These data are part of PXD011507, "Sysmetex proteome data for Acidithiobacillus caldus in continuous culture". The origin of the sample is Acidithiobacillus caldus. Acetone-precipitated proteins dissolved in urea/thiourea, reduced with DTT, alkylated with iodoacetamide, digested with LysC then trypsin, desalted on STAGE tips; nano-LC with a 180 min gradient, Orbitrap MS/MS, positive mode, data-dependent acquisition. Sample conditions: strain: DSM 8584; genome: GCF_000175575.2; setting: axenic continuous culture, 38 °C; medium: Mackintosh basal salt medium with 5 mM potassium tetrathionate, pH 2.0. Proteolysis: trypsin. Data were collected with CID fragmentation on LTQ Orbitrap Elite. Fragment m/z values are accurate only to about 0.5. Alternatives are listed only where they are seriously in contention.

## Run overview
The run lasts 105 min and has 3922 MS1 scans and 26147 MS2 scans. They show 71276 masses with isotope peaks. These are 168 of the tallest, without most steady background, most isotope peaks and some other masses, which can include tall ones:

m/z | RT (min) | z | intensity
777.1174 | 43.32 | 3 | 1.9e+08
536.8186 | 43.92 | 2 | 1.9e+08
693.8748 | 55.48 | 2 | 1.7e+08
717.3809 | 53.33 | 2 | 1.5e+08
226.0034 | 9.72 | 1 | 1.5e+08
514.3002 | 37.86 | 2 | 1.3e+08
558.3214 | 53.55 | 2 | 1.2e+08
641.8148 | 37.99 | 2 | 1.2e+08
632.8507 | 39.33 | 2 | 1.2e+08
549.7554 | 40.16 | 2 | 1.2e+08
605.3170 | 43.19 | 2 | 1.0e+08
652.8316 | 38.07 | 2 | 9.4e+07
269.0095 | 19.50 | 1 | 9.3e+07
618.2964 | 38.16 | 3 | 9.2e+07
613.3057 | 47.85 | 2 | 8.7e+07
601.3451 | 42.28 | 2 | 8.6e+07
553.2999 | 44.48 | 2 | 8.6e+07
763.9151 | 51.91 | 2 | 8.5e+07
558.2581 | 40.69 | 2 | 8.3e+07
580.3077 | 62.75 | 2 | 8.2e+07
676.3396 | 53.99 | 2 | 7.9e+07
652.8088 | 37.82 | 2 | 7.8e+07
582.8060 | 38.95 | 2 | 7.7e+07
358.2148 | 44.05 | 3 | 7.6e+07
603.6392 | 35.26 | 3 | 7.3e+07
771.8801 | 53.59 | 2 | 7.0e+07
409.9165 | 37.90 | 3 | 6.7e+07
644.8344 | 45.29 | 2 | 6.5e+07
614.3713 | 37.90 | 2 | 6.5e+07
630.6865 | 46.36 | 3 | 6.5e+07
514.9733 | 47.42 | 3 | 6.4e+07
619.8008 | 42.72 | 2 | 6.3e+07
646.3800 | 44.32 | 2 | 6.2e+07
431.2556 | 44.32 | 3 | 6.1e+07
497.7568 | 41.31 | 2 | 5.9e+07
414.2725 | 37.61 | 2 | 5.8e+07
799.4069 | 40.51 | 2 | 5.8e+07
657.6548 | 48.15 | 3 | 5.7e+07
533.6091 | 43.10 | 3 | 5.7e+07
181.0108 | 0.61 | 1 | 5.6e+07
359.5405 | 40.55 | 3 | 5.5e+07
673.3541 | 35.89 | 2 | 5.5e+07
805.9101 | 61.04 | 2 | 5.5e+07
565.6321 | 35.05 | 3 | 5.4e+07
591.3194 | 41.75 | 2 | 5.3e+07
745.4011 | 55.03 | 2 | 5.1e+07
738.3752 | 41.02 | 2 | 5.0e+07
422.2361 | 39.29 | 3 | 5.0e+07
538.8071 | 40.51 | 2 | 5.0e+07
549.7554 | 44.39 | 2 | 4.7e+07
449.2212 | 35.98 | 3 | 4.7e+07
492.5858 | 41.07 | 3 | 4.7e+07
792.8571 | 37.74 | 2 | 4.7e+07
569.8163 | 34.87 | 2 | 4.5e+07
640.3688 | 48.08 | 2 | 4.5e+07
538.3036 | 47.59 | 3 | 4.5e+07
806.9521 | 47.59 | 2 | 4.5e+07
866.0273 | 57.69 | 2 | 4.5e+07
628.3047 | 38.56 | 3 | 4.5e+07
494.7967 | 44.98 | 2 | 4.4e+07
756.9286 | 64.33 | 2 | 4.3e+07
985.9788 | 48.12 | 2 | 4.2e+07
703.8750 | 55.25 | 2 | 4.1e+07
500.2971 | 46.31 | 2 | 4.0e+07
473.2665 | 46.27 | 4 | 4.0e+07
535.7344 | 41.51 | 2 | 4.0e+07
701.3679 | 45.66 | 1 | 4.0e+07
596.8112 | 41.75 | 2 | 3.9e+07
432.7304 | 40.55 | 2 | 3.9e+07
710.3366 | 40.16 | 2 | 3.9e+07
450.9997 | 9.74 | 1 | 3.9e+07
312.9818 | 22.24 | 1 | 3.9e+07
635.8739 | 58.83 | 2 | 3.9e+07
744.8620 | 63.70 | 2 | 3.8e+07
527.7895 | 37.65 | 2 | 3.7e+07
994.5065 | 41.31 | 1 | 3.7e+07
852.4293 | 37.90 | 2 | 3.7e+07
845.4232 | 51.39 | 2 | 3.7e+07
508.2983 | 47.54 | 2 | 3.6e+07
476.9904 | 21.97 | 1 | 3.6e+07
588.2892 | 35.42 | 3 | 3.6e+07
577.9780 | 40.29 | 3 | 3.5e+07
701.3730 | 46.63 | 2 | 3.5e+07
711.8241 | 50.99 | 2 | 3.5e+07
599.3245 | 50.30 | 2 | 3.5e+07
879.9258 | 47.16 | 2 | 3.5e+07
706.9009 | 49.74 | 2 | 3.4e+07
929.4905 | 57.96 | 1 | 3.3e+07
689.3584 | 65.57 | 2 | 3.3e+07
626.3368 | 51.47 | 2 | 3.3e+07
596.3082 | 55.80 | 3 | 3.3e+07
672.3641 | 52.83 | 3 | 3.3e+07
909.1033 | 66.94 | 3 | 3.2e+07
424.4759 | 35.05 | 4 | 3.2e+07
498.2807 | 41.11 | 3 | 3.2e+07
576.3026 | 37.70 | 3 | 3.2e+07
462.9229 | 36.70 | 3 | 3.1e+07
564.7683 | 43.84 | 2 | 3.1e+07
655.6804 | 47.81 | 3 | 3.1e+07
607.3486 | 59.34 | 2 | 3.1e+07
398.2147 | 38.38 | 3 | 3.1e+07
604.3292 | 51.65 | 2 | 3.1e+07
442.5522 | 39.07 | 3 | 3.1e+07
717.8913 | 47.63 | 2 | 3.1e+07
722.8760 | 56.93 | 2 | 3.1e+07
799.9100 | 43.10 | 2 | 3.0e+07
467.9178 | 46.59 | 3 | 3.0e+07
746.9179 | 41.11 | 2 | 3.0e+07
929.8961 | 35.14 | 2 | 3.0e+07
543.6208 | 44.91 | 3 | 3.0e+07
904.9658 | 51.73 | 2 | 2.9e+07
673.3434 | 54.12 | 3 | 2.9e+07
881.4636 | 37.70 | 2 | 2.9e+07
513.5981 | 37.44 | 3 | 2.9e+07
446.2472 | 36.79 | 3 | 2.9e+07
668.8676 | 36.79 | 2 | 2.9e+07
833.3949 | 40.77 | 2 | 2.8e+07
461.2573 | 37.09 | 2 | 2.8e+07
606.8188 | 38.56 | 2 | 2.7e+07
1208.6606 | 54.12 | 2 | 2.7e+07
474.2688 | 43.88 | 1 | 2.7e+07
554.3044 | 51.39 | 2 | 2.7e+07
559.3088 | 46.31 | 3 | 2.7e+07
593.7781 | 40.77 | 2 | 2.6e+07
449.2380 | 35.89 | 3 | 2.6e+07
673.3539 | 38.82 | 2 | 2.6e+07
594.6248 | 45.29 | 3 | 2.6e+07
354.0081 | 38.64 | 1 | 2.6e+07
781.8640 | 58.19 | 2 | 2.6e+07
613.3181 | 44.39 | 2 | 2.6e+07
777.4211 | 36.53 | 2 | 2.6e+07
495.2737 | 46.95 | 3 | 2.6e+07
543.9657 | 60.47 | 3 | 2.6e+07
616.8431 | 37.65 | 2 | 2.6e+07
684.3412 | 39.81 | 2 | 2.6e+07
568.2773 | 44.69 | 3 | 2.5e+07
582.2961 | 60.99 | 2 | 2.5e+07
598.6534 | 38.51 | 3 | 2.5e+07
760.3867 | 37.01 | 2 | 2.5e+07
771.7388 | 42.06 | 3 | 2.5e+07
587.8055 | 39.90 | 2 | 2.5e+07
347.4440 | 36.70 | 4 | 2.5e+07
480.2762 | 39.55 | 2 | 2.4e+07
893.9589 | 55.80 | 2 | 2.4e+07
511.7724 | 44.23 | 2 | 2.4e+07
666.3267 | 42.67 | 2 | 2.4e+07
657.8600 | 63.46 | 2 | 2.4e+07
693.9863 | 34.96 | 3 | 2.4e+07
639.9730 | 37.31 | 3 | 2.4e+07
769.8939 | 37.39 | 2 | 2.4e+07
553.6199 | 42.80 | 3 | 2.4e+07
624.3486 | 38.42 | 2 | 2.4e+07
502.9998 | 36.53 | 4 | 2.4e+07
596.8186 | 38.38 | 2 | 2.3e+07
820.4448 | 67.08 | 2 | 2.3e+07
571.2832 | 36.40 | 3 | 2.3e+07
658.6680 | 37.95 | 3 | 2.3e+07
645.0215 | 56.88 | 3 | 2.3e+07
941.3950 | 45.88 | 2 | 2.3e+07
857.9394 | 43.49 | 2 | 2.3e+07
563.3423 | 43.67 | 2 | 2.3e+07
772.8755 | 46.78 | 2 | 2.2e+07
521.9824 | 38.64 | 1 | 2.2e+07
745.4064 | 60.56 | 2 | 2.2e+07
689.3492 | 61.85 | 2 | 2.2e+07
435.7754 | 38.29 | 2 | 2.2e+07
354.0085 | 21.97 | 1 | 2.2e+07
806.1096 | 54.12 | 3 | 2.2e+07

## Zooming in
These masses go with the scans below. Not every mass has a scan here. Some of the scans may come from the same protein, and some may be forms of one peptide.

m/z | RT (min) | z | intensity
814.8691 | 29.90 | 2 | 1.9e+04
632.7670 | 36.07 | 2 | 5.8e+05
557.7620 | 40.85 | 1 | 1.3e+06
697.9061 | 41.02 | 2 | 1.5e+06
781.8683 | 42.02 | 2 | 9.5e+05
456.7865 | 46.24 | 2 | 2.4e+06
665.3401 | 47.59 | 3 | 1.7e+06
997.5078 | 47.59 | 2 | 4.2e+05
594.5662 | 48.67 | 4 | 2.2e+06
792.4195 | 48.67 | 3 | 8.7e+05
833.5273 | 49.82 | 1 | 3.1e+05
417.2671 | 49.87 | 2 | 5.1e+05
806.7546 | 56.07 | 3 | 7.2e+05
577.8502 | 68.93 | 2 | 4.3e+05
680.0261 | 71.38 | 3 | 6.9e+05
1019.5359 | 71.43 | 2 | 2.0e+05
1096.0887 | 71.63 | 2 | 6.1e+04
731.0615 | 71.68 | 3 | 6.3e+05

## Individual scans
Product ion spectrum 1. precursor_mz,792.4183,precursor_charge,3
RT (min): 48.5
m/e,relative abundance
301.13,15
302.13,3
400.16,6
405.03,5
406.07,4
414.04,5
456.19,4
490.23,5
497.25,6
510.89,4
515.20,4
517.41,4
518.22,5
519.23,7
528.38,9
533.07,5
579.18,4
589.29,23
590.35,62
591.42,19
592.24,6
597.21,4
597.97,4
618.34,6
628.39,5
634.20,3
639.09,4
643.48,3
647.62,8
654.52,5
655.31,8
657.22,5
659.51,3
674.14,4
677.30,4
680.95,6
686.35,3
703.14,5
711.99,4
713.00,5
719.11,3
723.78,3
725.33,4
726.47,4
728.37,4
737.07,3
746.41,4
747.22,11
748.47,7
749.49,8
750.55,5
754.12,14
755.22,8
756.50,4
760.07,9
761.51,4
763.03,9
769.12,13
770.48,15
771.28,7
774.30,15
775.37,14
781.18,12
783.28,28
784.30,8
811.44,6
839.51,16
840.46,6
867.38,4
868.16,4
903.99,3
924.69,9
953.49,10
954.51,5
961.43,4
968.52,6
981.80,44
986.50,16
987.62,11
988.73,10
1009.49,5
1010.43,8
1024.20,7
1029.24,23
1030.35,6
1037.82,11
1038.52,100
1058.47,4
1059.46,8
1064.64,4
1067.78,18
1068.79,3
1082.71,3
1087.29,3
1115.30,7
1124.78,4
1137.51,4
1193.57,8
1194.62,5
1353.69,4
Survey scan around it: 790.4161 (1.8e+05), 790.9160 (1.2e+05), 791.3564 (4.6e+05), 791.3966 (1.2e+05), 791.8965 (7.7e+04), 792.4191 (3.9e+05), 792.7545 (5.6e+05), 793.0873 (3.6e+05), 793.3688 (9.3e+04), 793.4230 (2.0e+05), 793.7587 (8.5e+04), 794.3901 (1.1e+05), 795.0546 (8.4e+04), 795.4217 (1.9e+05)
Proposed sequence: LQDNVRIPGAETQYFDKVPGK
Conf.: very strong
Ion assignments: 301.13 y3, 400.16 y4, 528.38 y5, 643.48 y6, 647.62 y11-18^2 or b12^2, 726.47 b6, 760.07 y14-18^2, 769.12 y14^2, 839.51 b7, 840.46 b7+i, 924.69 b16^2, 953.49 y8, 954.51 y8+i, 1010.43 y18^2, 1029.24 b18-18^2, 1038.52 b18^2, 1064.64 b10, 1067.78 y19^2, 1193.57 b11, 1194.62 b11+i

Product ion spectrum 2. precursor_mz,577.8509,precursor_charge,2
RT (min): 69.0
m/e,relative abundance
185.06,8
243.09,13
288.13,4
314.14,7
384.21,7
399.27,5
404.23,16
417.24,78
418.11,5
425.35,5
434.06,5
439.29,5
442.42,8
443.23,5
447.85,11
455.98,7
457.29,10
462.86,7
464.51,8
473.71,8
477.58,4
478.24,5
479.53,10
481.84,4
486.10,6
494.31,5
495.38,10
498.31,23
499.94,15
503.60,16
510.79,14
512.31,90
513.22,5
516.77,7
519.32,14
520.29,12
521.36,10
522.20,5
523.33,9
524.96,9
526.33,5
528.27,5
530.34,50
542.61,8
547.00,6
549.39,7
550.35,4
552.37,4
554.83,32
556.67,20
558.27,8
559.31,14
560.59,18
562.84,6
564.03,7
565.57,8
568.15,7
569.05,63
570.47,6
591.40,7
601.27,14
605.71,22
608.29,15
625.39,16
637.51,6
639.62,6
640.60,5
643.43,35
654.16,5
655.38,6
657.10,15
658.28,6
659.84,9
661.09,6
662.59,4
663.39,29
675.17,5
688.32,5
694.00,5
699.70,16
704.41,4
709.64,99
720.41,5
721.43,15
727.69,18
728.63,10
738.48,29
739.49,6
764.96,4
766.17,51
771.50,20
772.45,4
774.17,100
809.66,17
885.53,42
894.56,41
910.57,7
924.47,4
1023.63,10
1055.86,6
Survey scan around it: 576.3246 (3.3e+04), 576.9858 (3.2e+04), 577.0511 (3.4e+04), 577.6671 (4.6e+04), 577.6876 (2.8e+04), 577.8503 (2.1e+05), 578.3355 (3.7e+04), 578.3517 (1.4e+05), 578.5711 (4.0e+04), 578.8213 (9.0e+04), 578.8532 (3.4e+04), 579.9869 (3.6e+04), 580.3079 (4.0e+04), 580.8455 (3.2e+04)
Proposed sequence: VGINQLLREI
Conf.: very strong
Ion assignments: 243.09 y2-18, 384.21 b4, 399.27 y3-18, 417.24 y3, 418.11 y3+i, 447.85 b8^2, 494.31 b5-18, 499.94 y8^2, 512.31 b5, 530.34 y4, 569.05 precursor-18^2, 608.29 b6-17, 625.39 b6, 643.43 y5, 720.41 b7-18, 721.43 b7-17, 738.48 b7, 739.49 b7+i, 771.50 y6, 772.45 y6+i, 885.53 y7, 894.56 b8, 1023.63 b9

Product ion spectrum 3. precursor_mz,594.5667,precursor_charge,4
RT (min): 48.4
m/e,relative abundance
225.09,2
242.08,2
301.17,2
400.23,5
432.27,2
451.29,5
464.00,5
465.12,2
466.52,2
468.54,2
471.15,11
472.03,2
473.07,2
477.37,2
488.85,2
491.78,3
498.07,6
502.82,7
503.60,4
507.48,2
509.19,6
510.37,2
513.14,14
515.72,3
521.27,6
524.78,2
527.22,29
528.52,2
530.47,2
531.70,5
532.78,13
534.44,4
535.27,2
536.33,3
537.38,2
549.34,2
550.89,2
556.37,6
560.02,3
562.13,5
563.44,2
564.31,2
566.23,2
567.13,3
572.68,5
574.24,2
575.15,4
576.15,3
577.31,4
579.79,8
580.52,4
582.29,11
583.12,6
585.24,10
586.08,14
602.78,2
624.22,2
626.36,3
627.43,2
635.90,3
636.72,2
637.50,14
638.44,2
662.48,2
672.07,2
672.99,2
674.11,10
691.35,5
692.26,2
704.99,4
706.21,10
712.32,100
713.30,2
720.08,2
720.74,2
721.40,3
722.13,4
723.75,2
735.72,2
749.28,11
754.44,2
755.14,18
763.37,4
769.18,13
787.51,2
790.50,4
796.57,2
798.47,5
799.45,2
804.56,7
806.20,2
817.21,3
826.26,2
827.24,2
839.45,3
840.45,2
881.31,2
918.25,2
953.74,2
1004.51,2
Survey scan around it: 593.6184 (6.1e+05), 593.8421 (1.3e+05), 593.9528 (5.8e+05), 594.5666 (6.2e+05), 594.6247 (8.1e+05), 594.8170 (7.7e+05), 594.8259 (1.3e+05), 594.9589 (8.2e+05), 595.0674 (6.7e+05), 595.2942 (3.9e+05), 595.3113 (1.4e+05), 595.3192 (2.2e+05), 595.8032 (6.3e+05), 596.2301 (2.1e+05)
Same neutral mass as scan 1, at another charge and at about the same time. The peaks in common include that scan's b7, y3, y4 and y14^2.
Proposed sequence: LQDNVRIPGAETQYFDKVPGK
Conf.: very strong
Ion assignments: 242.08 b2, 301.17 y3, 400.23 y4, 471.15 b4, 472.03 b4+i, 513.14 y14^3, 532.78 b10^2, 674.11 y18^3, 706.21 y19-18^3, 712.32 y19^3 or b13^2, 755.14 y20^3, 769.18 y14^2, 790.50 y7, 839.45 b7, 840.45 b7+i

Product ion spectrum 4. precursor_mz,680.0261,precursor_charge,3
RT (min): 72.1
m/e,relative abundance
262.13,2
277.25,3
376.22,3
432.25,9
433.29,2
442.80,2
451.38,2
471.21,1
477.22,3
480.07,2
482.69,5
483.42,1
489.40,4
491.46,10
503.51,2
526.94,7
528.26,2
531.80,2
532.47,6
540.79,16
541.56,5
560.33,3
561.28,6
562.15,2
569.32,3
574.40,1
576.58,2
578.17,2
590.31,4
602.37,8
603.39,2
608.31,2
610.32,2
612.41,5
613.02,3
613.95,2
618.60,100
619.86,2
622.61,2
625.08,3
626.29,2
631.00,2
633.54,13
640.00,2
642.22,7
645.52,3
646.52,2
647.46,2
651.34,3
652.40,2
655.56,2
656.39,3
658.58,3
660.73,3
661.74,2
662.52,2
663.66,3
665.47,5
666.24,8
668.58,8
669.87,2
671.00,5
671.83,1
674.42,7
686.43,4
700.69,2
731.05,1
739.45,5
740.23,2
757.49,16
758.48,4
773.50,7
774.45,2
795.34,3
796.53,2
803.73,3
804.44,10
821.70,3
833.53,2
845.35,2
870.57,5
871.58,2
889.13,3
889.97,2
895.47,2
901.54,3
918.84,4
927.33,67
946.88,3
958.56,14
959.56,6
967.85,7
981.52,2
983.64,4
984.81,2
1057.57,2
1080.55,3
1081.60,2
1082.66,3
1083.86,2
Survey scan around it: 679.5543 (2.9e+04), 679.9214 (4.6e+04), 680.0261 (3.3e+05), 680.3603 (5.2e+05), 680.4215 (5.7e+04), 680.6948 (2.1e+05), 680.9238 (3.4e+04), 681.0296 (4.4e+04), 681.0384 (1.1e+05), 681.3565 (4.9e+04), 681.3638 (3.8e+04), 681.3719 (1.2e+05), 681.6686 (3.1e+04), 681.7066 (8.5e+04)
Proposed sequence: NAPNELRDAVGQVIEGLDK
Conf.: very strong
Ion assignments: 262.13 y2, 432.25 y4, 433.29 y4+i, 491.46 b9^2, 540.79 b10^2, 561.28 y5, 562.15 y5+i, 569.32 b11^2, 618.60 y17^3, 633.54 b12^2, 656.39 y6-18, 674.42 y6, 739.45 b14^2, 773.50 y7, 774.45 y7+i, 901.54 y8, 927.33 y17^2, 958.56 y9, 959.56 y9+i, 981.52 b9, 1057.57 y10, 1080.55 b10, 1081.60 b10+i

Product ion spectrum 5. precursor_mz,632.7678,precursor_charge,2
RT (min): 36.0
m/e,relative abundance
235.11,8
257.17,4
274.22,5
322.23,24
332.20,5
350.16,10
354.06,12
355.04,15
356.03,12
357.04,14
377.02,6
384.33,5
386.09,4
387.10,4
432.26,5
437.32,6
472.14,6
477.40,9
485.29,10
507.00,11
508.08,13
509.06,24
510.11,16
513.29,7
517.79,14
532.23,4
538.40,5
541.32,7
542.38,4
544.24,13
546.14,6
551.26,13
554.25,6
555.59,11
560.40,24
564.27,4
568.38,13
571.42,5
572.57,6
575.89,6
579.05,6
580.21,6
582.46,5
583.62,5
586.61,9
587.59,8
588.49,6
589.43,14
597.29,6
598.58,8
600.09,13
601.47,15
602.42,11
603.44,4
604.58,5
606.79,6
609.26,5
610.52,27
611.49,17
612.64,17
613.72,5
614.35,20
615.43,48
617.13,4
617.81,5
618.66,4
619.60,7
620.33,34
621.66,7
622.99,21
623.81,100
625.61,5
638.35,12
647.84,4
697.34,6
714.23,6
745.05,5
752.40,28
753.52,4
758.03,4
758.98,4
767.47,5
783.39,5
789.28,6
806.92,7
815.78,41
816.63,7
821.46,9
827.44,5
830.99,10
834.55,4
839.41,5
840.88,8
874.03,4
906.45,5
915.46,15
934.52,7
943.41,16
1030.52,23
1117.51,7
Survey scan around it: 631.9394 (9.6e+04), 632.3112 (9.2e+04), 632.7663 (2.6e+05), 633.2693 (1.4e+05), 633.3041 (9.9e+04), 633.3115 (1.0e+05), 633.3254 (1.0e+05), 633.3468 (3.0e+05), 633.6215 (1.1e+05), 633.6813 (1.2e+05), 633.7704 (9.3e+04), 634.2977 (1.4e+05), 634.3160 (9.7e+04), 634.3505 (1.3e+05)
Proposed sequence: FSDYNSNDFR
Conf.: very strong
Ion assignments: 235.11 b2, 322.23 y2 or a3, 332.20 b3-18, 350.16 b3, 437.32 y3, 485.29 a4, 513.29 b4, 551.26 y4, 609.26 b5-18, 620.33 y5-18, 623.81 precursor-18^2, 638.35 y5, 697.34 b6-17, 714.23 b6, 752.40 y6, 753.52 y6+i, 915.46 y7, 943.41 b8, 1030.52 y8, 1117.51 y9

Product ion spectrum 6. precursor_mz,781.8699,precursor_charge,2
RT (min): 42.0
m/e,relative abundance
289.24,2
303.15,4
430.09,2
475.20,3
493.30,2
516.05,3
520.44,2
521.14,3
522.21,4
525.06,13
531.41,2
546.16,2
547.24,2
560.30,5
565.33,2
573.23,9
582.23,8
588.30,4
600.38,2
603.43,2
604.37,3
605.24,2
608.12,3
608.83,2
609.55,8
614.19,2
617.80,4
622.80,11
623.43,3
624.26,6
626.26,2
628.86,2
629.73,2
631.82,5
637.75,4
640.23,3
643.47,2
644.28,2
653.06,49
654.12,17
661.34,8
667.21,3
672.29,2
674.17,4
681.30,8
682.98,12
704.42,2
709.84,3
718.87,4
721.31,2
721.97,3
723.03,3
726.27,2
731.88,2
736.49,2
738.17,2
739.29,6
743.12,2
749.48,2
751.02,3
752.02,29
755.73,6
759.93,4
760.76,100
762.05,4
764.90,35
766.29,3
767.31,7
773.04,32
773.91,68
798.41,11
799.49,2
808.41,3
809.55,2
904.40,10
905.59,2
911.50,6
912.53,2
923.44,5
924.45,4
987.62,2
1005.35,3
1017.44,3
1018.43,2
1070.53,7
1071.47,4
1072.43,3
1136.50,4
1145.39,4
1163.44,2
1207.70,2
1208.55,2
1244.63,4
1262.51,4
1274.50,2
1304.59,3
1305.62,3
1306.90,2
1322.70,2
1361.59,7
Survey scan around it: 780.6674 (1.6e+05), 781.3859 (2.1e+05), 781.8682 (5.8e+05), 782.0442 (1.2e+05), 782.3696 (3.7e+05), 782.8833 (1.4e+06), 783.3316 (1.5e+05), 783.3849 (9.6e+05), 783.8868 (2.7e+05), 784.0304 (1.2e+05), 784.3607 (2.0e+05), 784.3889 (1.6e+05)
Proposed sequence: [Carbamyl]-GGTPHFDYVAGEAAK
Conf.: strong
Ion assignments: 289.24 y3, 493.30 b5, 546.16 y6, 573.23 b11^2, 640.23 b6, 653.06 y12^2, 773.04 precursor-18^2, 808.41 y8, 809.55 y8+i, 923.44 y9, 924.45 y9+i, 1017.44 b9, 1018.43 b9+i, 1145.39 b11, 1274.50 b12, 1304.59 y12, 1305.62 y12+i

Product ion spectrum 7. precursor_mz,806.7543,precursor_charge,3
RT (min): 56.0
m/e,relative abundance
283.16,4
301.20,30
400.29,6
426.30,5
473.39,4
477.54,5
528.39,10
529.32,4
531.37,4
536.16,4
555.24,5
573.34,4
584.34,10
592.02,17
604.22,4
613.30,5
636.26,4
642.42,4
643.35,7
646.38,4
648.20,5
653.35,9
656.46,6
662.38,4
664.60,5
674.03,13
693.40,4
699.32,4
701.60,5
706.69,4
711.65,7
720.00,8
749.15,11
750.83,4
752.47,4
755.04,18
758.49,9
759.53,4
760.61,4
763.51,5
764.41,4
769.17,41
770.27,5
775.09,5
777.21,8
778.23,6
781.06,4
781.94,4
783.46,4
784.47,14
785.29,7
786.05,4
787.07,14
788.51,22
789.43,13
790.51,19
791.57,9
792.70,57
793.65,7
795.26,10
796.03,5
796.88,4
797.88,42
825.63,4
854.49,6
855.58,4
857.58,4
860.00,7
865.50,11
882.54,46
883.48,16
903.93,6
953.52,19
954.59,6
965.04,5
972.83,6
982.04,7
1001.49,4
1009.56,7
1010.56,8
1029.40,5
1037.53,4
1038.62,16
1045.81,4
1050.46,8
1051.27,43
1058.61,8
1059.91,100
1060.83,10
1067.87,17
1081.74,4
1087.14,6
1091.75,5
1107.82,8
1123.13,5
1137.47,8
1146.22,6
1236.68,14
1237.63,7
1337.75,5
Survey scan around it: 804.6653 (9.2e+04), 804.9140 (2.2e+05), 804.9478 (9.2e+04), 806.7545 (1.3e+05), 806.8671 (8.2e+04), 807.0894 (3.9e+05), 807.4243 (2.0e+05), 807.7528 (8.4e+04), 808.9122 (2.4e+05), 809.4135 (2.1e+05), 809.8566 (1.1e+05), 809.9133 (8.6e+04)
Relative to scan 3, this peptide measures about 43.00 Da heavier. Recurring here: scan 3's y3, y7, y14^2 and y20^3. Moved by the same mass: that scan's b7 to 882.54.
Proposed sequence: [Carbamyl]-LQDNVRIPGAETQYFDKVPGK
Conf.: strong
Ion assignments: 283.16 y3-18, 301.20 y3, 528.39 y5, 529.32 y5+i, 592.02 y10^2, 613.30 b5, 643.35 y6, 656.46 y11^2, 674.03 y18^3 or b17^3, 755.04 y20^3, 769.17 y14^2, 790.51 y7, 791.57 y7+i, 825.63 y15^2, 865.50 b7-17, 882.54 b7, 883.48 b7+i, 953.52 y8, 954.59 y8+i, 1059.91 b18^2, 1067.87 y19^2, 1081.74 y9, 1236.68 b11, 1237.63 b11+i, 1337.75 b12

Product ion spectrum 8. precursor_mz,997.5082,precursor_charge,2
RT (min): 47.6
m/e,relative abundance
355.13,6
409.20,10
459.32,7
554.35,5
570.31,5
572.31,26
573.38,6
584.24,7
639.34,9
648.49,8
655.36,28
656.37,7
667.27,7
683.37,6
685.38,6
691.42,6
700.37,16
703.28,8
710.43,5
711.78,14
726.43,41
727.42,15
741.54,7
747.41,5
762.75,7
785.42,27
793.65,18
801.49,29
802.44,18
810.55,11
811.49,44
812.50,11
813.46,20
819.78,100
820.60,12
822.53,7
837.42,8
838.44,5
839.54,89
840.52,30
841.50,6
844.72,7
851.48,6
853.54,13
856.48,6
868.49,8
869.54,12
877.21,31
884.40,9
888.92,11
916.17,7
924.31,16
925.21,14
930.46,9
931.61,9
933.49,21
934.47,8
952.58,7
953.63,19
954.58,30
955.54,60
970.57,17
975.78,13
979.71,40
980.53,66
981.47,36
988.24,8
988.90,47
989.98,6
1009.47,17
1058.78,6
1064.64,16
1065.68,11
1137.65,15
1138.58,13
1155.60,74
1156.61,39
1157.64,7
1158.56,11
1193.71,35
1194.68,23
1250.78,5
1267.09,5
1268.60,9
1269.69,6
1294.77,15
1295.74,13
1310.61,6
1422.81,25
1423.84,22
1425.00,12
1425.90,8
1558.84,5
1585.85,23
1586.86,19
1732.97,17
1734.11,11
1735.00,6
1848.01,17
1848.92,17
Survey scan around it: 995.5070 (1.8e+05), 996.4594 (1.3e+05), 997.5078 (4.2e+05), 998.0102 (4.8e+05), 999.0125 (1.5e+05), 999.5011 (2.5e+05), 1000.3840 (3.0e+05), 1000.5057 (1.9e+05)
Against scan 1, this peptide measures about 381.23 Da lighter. The peaks in common include that scan's b6, b7, b10 and b11. Moved by the same mass, divided by the ion's charge: that scan's y8 to 572.31 (y4 here), y18^2 to 819.78 (y14^2 here), y19^2 to 877.21 (y15^2 here).
Proposed sequence: LQDNVRIPGAETQYFDK
Conf.: very strong
Ion assignments: 409.20 y3, 554.35 y4-18, 570.31 b5, 572.31 y4, 573.38 y4+i, 683.37 y5-17, 700.37 y5, 726.43 b6, 727.42 b6+i, 793.65 b14^2, 801.49 y6, 802.44 y6+i, 811.49 a7, 819.78 y14^2, 822.53 b7-17, 839.54 b7, 840.52 b7+i, 877.21 y15^2, 930.46 y7, 988.90 precursor-18^2, 1064.64 b10, 1065.68 b10+i, 1137.65 y10-18, 1155.60 y10, 1156.61 y10+i, 1193.71 b11, 1194.68 b11+i, 1250.78 y11-18, 1268.60 y11, 1269.69 y11+i, 1294.77 b12, 1295.74 b12+i, 1422.81 b13, 1423.84 b13+i, 1585.85 b14, 1586.86 b14+i, 1732.97 b15, 1734.11 b15+i, 1848.01 b16, 1848.92 b16+i

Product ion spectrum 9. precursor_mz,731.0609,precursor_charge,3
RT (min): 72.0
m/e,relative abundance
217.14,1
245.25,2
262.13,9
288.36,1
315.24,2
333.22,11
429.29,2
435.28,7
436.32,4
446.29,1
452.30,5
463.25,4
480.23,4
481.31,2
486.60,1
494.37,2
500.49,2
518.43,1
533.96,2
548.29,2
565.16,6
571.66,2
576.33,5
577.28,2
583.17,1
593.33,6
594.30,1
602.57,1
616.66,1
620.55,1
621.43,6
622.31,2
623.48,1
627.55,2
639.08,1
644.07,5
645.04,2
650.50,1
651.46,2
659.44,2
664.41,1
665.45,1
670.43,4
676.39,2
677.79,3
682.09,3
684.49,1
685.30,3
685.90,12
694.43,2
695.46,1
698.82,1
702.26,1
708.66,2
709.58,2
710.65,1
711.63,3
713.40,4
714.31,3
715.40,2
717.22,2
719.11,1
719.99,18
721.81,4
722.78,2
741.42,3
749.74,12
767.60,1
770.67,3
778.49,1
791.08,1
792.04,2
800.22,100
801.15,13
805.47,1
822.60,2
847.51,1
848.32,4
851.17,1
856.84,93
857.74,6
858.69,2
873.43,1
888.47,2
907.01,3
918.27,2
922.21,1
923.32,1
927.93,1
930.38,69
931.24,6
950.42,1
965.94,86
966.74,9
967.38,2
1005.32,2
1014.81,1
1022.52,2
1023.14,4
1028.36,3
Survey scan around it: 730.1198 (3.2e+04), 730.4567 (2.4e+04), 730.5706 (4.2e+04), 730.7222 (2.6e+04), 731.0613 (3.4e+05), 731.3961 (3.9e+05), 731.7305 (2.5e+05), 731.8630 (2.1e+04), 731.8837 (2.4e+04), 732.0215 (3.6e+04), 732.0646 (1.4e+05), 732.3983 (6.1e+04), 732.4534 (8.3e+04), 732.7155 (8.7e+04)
Proposed sequence: FNAFITQQLEQGAIDALRR
Conf.: very strong
Ion assignments: 262.13 b2, 333.22 b3, 463.25 b4-17, 480.23 b4, 500.49 y9^2, 576.33 b5-17, 577.28 b5-17+i, 593.33 b5, 594.30 b5+i, 621.43 y11^2, 685.30 y12^2, 749.74 y13^2, 800.22 y14^2, 856.84 y15^2, 930.38 y16^2, 965.94 y17^2

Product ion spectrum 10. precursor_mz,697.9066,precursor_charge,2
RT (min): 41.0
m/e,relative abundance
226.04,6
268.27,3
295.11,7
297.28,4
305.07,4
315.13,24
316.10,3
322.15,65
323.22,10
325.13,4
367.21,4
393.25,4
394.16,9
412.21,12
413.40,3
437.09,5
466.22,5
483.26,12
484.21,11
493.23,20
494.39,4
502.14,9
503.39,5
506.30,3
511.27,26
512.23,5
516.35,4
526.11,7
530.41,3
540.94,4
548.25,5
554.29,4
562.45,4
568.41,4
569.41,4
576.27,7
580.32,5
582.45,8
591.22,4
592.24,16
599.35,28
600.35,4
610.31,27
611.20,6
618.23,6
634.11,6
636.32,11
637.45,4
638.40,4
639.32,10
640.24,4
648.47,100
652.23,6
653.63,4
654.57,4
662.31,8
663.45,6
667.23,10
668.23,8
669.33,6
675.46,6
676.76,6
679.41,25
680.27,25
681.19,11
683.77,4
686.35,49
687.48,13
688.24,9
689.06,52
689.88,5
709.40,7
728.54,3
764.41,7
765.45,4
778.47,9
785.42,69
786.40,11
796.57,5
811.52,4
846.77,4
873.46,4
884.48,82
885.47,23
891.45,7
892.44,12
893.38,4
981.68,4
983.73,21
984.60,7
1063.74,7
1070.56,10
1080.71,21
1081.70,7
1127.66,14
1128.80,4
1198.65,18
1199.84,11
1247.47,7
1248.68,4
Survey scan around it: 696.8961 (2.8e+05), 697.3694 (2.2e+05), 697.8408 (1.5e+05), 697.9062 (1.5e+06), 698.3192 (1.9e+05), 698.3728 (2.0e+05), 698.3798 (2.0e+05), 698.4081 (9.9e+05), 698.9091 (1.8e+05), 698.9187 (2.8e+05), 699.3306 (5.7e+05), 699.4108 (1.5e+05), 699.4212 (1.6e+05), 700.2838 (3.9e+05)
Proposed sequence: VPAGSVVVSGNLPAK
Conf.: very strong
Ion assignments: 268.27 b3, 315.13 y3, 325.13 b4, 393.25 y8^2, 394.16 b5-18, 412.21 b5, 413.40 b5+i, 483.26 a6, 493.23 b6-18, 494.39 b6-18+i, 511.27 b6, 512.23 b6+i, 592.24 b7-18, 599.35 y6, 600.35 y6+i, 610.31 b7, 611.20 b7+i, 639.32 y14-18^2, 648.47 y14^2, 686.35 y7, 687.48 y7+i, 689.06 precursor-18^2, 709.40 b8, 778.47 b9-18, 785.42 y8, 786.40 y8+i, 796.57 b9, 884.48 y9, 885.47 y9+i, 1070.56 y11, 1080.71 b12, 1081.70 b12+i, 1127.66 y12, 1128.80 y12+i, 1198.65 y13, 1199.84 y13+i, 1248.68 b14

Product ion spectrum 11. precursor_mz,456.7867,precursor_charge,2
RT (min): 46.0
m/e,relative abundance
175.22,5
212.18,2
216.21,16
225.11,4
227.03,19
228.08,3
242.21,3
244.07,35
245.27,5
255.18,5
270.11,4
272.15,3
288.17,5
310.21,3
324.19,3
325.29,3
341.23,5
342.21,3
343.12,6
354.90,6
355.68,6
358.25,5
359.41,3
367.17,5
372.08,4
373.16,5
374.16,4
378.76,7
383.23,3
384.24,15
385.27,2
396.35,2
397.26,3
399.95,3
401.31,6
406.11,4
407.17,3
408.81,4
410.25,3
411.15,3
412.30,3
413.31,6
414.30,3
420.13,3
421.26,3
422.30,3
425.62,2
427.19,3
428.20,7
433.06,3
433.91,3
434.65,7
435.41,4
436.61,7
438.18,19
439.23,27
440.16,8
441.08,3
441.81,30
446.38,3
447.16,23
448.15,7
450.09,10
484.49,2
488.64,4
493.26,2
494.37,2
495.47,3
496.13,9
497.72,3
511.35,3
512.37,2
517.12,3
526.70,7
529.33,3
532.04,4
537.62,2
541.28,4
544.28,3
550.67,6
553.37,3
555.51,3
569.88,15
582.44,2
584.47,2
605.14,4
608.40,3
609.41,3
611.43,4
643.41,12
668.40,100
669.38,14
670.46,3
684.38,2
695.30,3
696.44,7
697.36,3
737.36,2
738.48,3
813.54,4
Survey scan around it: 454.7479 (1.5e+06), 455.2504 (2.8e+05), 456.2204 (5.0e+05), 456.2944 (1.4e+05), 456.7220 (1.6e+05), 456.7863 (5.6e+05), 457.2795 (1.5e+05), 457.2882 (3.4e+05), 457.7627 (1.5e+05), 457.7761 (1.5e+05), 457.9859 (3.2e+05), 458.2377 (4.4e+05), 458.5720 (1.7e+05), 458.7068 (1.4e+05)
Relative to scan 2, the neutral mass is about 242.13 Da lighter. The peaks in common include that scan's b4. Moved by the same mass: scan 2's y3 to 175.22 (y1 here), y4 to 288.17 (y2 here), y5 to 401.31 (y3 here), y6 to 529.33 (y4 here), y7 to 643.41 (y5 here).
Proposed sequence: VGINQLLR
Conf.: strong
Ion assignments: 175.22 y1, 242.21 a3, 288.17 y2, 384.24 b4, 385.27 b4+i, 401.31 y3, 529.33 y4, 643.41 y5, 813.54 y7

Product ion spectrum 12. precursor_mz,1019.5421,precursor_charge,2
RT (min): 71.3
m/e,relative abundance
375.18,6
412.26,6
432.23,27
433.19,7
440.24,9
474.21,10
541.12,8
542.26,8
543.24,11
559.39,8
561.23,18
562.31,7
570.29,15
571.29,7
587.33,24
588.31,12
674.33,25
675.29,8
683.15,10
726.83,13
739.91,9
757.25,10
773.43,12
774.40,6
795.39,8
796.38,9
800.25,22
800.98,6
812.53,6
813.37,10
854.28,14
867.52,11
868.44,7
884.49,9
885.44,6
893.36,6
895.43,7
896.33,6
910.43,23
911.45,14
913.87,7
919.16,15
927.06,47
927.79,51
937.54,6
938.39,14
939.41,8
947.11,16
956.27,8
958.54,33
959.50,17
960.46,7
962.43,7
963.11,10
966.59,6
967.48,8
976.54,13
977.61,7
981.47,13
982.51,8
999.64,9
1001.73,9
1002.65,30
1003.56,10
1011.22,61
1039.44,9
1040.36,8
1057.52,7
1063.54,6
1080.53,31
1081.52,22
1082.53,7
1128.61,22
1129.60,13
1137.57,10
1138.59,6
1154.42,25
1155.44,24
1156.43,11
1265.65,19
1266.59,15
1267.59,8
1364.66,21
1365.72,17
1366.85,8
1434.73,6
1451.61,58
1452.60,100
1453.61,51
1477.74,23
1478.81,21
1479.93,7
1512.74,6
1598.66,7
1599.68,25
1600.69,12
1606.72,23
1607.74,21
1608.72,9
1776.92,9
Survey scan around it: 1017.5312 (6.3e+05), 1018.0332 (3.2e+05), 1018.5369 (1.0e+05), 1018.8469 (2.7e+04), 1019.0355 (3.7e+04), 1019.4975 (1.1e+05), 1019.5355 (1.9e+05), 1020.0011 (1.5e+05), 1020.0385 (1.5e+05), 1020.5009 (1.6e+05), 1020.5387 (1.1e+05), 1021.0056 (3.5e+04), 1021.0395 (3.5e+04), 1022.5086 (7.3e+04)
Same neutral mass as scan 4, in a different charge state. The peaks in common include scan 4's b10, y4, y5, y6, y7, y9, y10 and y17^2.
Proposed sequence: NAPNELRDAVGQVIEGLDK
Conf.: strong
Ion assignments: 375.18 y3, 432.23 y4, 433.19 y4+i, 543.24 y5-18, 561.23 y5, 562.31 y5+i, 674.33 y6, 675.29 y6+i, 773.43 y7, 774.40 y7+i, 795.39 b7, 812.53 y15-18^2, 884.49 y8-17, 885.44 y8-17+i, 893.36 b8-17, 910.43 b8, 911.45 b8+i, 927.06 y17^2, 958.54 y9, 959.50 y9+i, 962.43 y18^2, 981.47 b9, 982.51 b9+i, 1057.52 y10, 1063.54 b10-17, 1080.53 b10, 1081.52 b10+i, 1128.61 y11, 1129.60 y11+i, 1137.57 b11, 1138.59 b11+i, 1265.65 b12, 1266.59 b12+i, 1364.66 b13, 1365.72 b13+i, 1477.74 b14, 1478.81 b14+i, 1512.74 y14, 1606.72 b15, 1607.74 b15+i, 1776.92 b17

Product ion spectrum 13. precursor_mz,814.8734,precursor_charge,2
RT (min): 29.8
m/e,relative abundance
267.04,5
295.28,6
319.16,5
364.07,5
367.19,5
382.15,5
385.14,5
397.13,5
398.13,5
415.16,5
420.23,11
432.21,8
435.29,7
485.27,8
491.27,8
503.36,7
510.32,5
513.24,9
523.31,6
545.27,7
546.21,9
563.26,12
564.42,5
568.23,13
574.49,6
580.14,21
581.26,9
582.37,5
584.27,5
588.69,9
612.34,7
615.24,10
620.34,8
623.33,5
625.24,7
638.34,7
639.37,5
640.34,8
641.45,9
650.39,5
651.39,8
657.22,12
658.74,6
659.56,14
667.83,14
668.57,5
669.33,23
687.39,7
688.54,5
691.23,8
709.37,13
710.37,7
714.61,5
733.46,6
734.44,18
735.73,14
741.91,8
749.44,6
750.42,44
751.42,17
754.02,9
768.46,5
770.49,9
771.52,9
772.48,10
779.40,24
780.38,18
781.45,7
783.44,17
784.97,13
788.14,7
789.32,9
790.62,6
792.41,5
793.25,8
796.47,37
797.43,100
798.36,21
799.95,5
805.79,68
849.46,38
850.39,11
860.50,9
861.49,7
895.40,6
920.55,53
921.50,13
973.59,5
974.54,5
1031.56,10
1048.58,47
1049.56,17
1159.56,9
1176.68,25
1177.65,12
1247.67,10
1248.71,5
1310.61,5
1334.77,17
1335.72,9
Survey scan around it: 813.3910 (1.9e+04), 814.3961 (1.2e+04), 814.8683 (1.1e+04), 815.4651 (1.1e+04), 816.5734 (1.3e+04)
Proposed sequence: YMSAQQADNEATTAK
Conf.: strong
Ion assignments: 295.28 b2, 319.16 y3, 382.15 b3, 420.23 y4, 435.29 b4-18, 491.27 y5, 563.26 b5-18, 581.26 b5, 620.34 y6, 667.83 y13^2, 709.37 b6, 710.37 b6+i, 733.46 y14^2, 734.44 y7, 805.79 precursor-18^2, 849.46 y8, 850.39 y8+i, 895.40 b8, 920.55 y9, 921.50 y9+i, 1031.56 y10-17, 1048.58 y10, 1049.56 y10+i, 1159.56 y11-17, 1176.68 y11, 1177.65 y11+i, 1247.67 y12, 1248.71 y12+i, 1310.61 b12, 1334.77 y13, 1335.72 y13+i

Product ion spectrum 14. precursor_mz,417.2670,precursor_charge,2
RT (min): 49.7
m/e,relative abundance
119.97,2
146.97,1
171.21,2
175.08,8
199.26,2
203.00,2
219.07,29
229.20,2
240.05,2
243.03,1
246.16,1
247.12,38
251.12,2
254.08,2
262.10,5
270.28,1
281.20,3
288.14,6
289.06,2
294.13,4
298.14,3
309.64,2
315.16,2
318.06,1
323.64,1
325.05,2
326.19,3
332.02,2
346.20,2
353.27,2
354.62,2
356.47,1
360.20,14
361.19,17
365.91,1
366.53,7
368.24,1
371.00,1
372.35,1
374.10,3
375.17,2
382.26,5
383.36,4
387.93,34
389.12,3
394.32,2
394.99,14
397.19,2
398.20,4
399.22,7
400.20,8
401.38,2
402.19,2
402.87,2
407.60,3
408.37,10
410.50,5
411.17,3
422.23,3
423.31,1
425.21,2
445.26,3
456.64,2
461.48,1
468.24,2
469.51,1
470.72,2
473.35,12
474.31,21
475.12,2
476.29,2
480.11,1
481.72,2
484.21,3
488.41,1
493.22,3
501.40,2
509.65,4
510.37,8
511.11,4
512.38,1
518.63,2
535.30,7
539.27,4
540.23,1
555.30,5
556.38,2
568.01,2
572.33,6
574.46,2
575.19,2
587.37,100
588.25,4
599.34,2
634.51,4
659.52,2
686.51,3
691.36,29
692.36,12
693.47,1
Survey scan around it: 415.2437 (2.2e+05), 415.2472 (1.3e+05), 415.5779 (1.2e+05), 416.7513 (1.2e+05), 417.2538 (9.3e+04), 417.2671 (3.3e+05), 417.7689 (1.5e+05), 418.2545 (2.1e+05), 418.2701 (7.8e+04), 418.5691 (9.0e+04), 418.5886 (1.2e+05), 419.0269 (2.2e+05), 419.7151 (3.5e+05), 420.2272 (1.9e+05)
Proposed sequence: FVLLVSR
Conf.: very strong
Ion assignments: 175.08 y1, 219.07 a2, 247.12 b2, 262.10 y2, 360.20 b3, 361.19 y3, 408.37 precursor-18^2, 473.35 b4, 474.31 y4, 475.12 y4+i, 572.33 b5, 587.37 y5, 588.25 y5+i, 659.52 b6, 686.51 y6

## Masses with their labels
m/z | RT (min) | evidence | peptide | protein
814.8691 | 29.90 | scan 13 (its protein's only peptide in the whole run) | YMSAQQADNEATTAK | Secretion protein (A0A1E7YII5) (rests on one peptide)
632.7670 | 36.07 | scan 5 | FSDYNSNDFR | dapD
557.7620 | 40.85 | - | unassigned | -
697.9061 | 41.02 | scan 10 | VPAGSVVVSGNLPAK | dapD
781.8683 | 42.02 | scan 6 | [Carbamyl]-GGTPHFDYVAGEAAK | ribH
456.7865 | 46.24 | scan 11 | VGINQLLR | dapD
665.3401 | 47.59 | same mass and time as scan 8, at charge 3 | LQDNVRIPGAETQYFDK | dapD
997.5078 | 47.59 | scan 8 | LQDNVRIPGAETQYFDK | dapD
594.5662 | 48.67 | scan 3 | LQDNVRIPGAETQYFDKVPGK | dapD
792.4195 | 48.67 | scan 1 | LQDNVRIPGAETQYFDKVPGK | dapD
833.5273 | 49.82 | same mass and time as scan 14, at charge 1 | FVLLVSR | ribH
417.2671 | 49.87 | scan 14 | FVLLVSR | ribH
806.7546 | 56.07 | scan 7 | [Carbamyl]-LQDNVRIPGAETQYFDKVPGK | dapD
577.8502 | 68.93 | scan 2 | VGINQLLREI | dapD
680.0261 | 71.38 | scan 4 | NAPNELRDAVGQVIEGLDK | dapD
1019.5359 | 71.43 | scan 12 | NAPNELRDAVGQVIEGLDK | dapD
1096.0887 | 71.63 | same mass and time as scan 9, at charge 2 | FNAFITQQLEQGAIDALRR | ribH
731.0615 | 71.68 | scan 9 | FNAFITQQLEQGAIDALRR | ribH

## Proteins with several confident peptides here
- Scans 1, 2, 3, 4, 5, 7, 8, 10, 11 and 12: 7 peptides of 2,3,4,5-tetrahydropyridine-2,6-dicarboxylate N-succinyltransferase (dapD, A0A1E7YQ17). These scans cover residues 22-40, 69-99, 227-241 and 264-273 of its 273 residues.
- Scans 6, 9 and 14: 3 peptides of 6,7-dimethyl-8-ribityllumazine synthase (ribH, A0A1E7YLL2). These scans cover residues 17-42 and 86-100 of its 155 residues.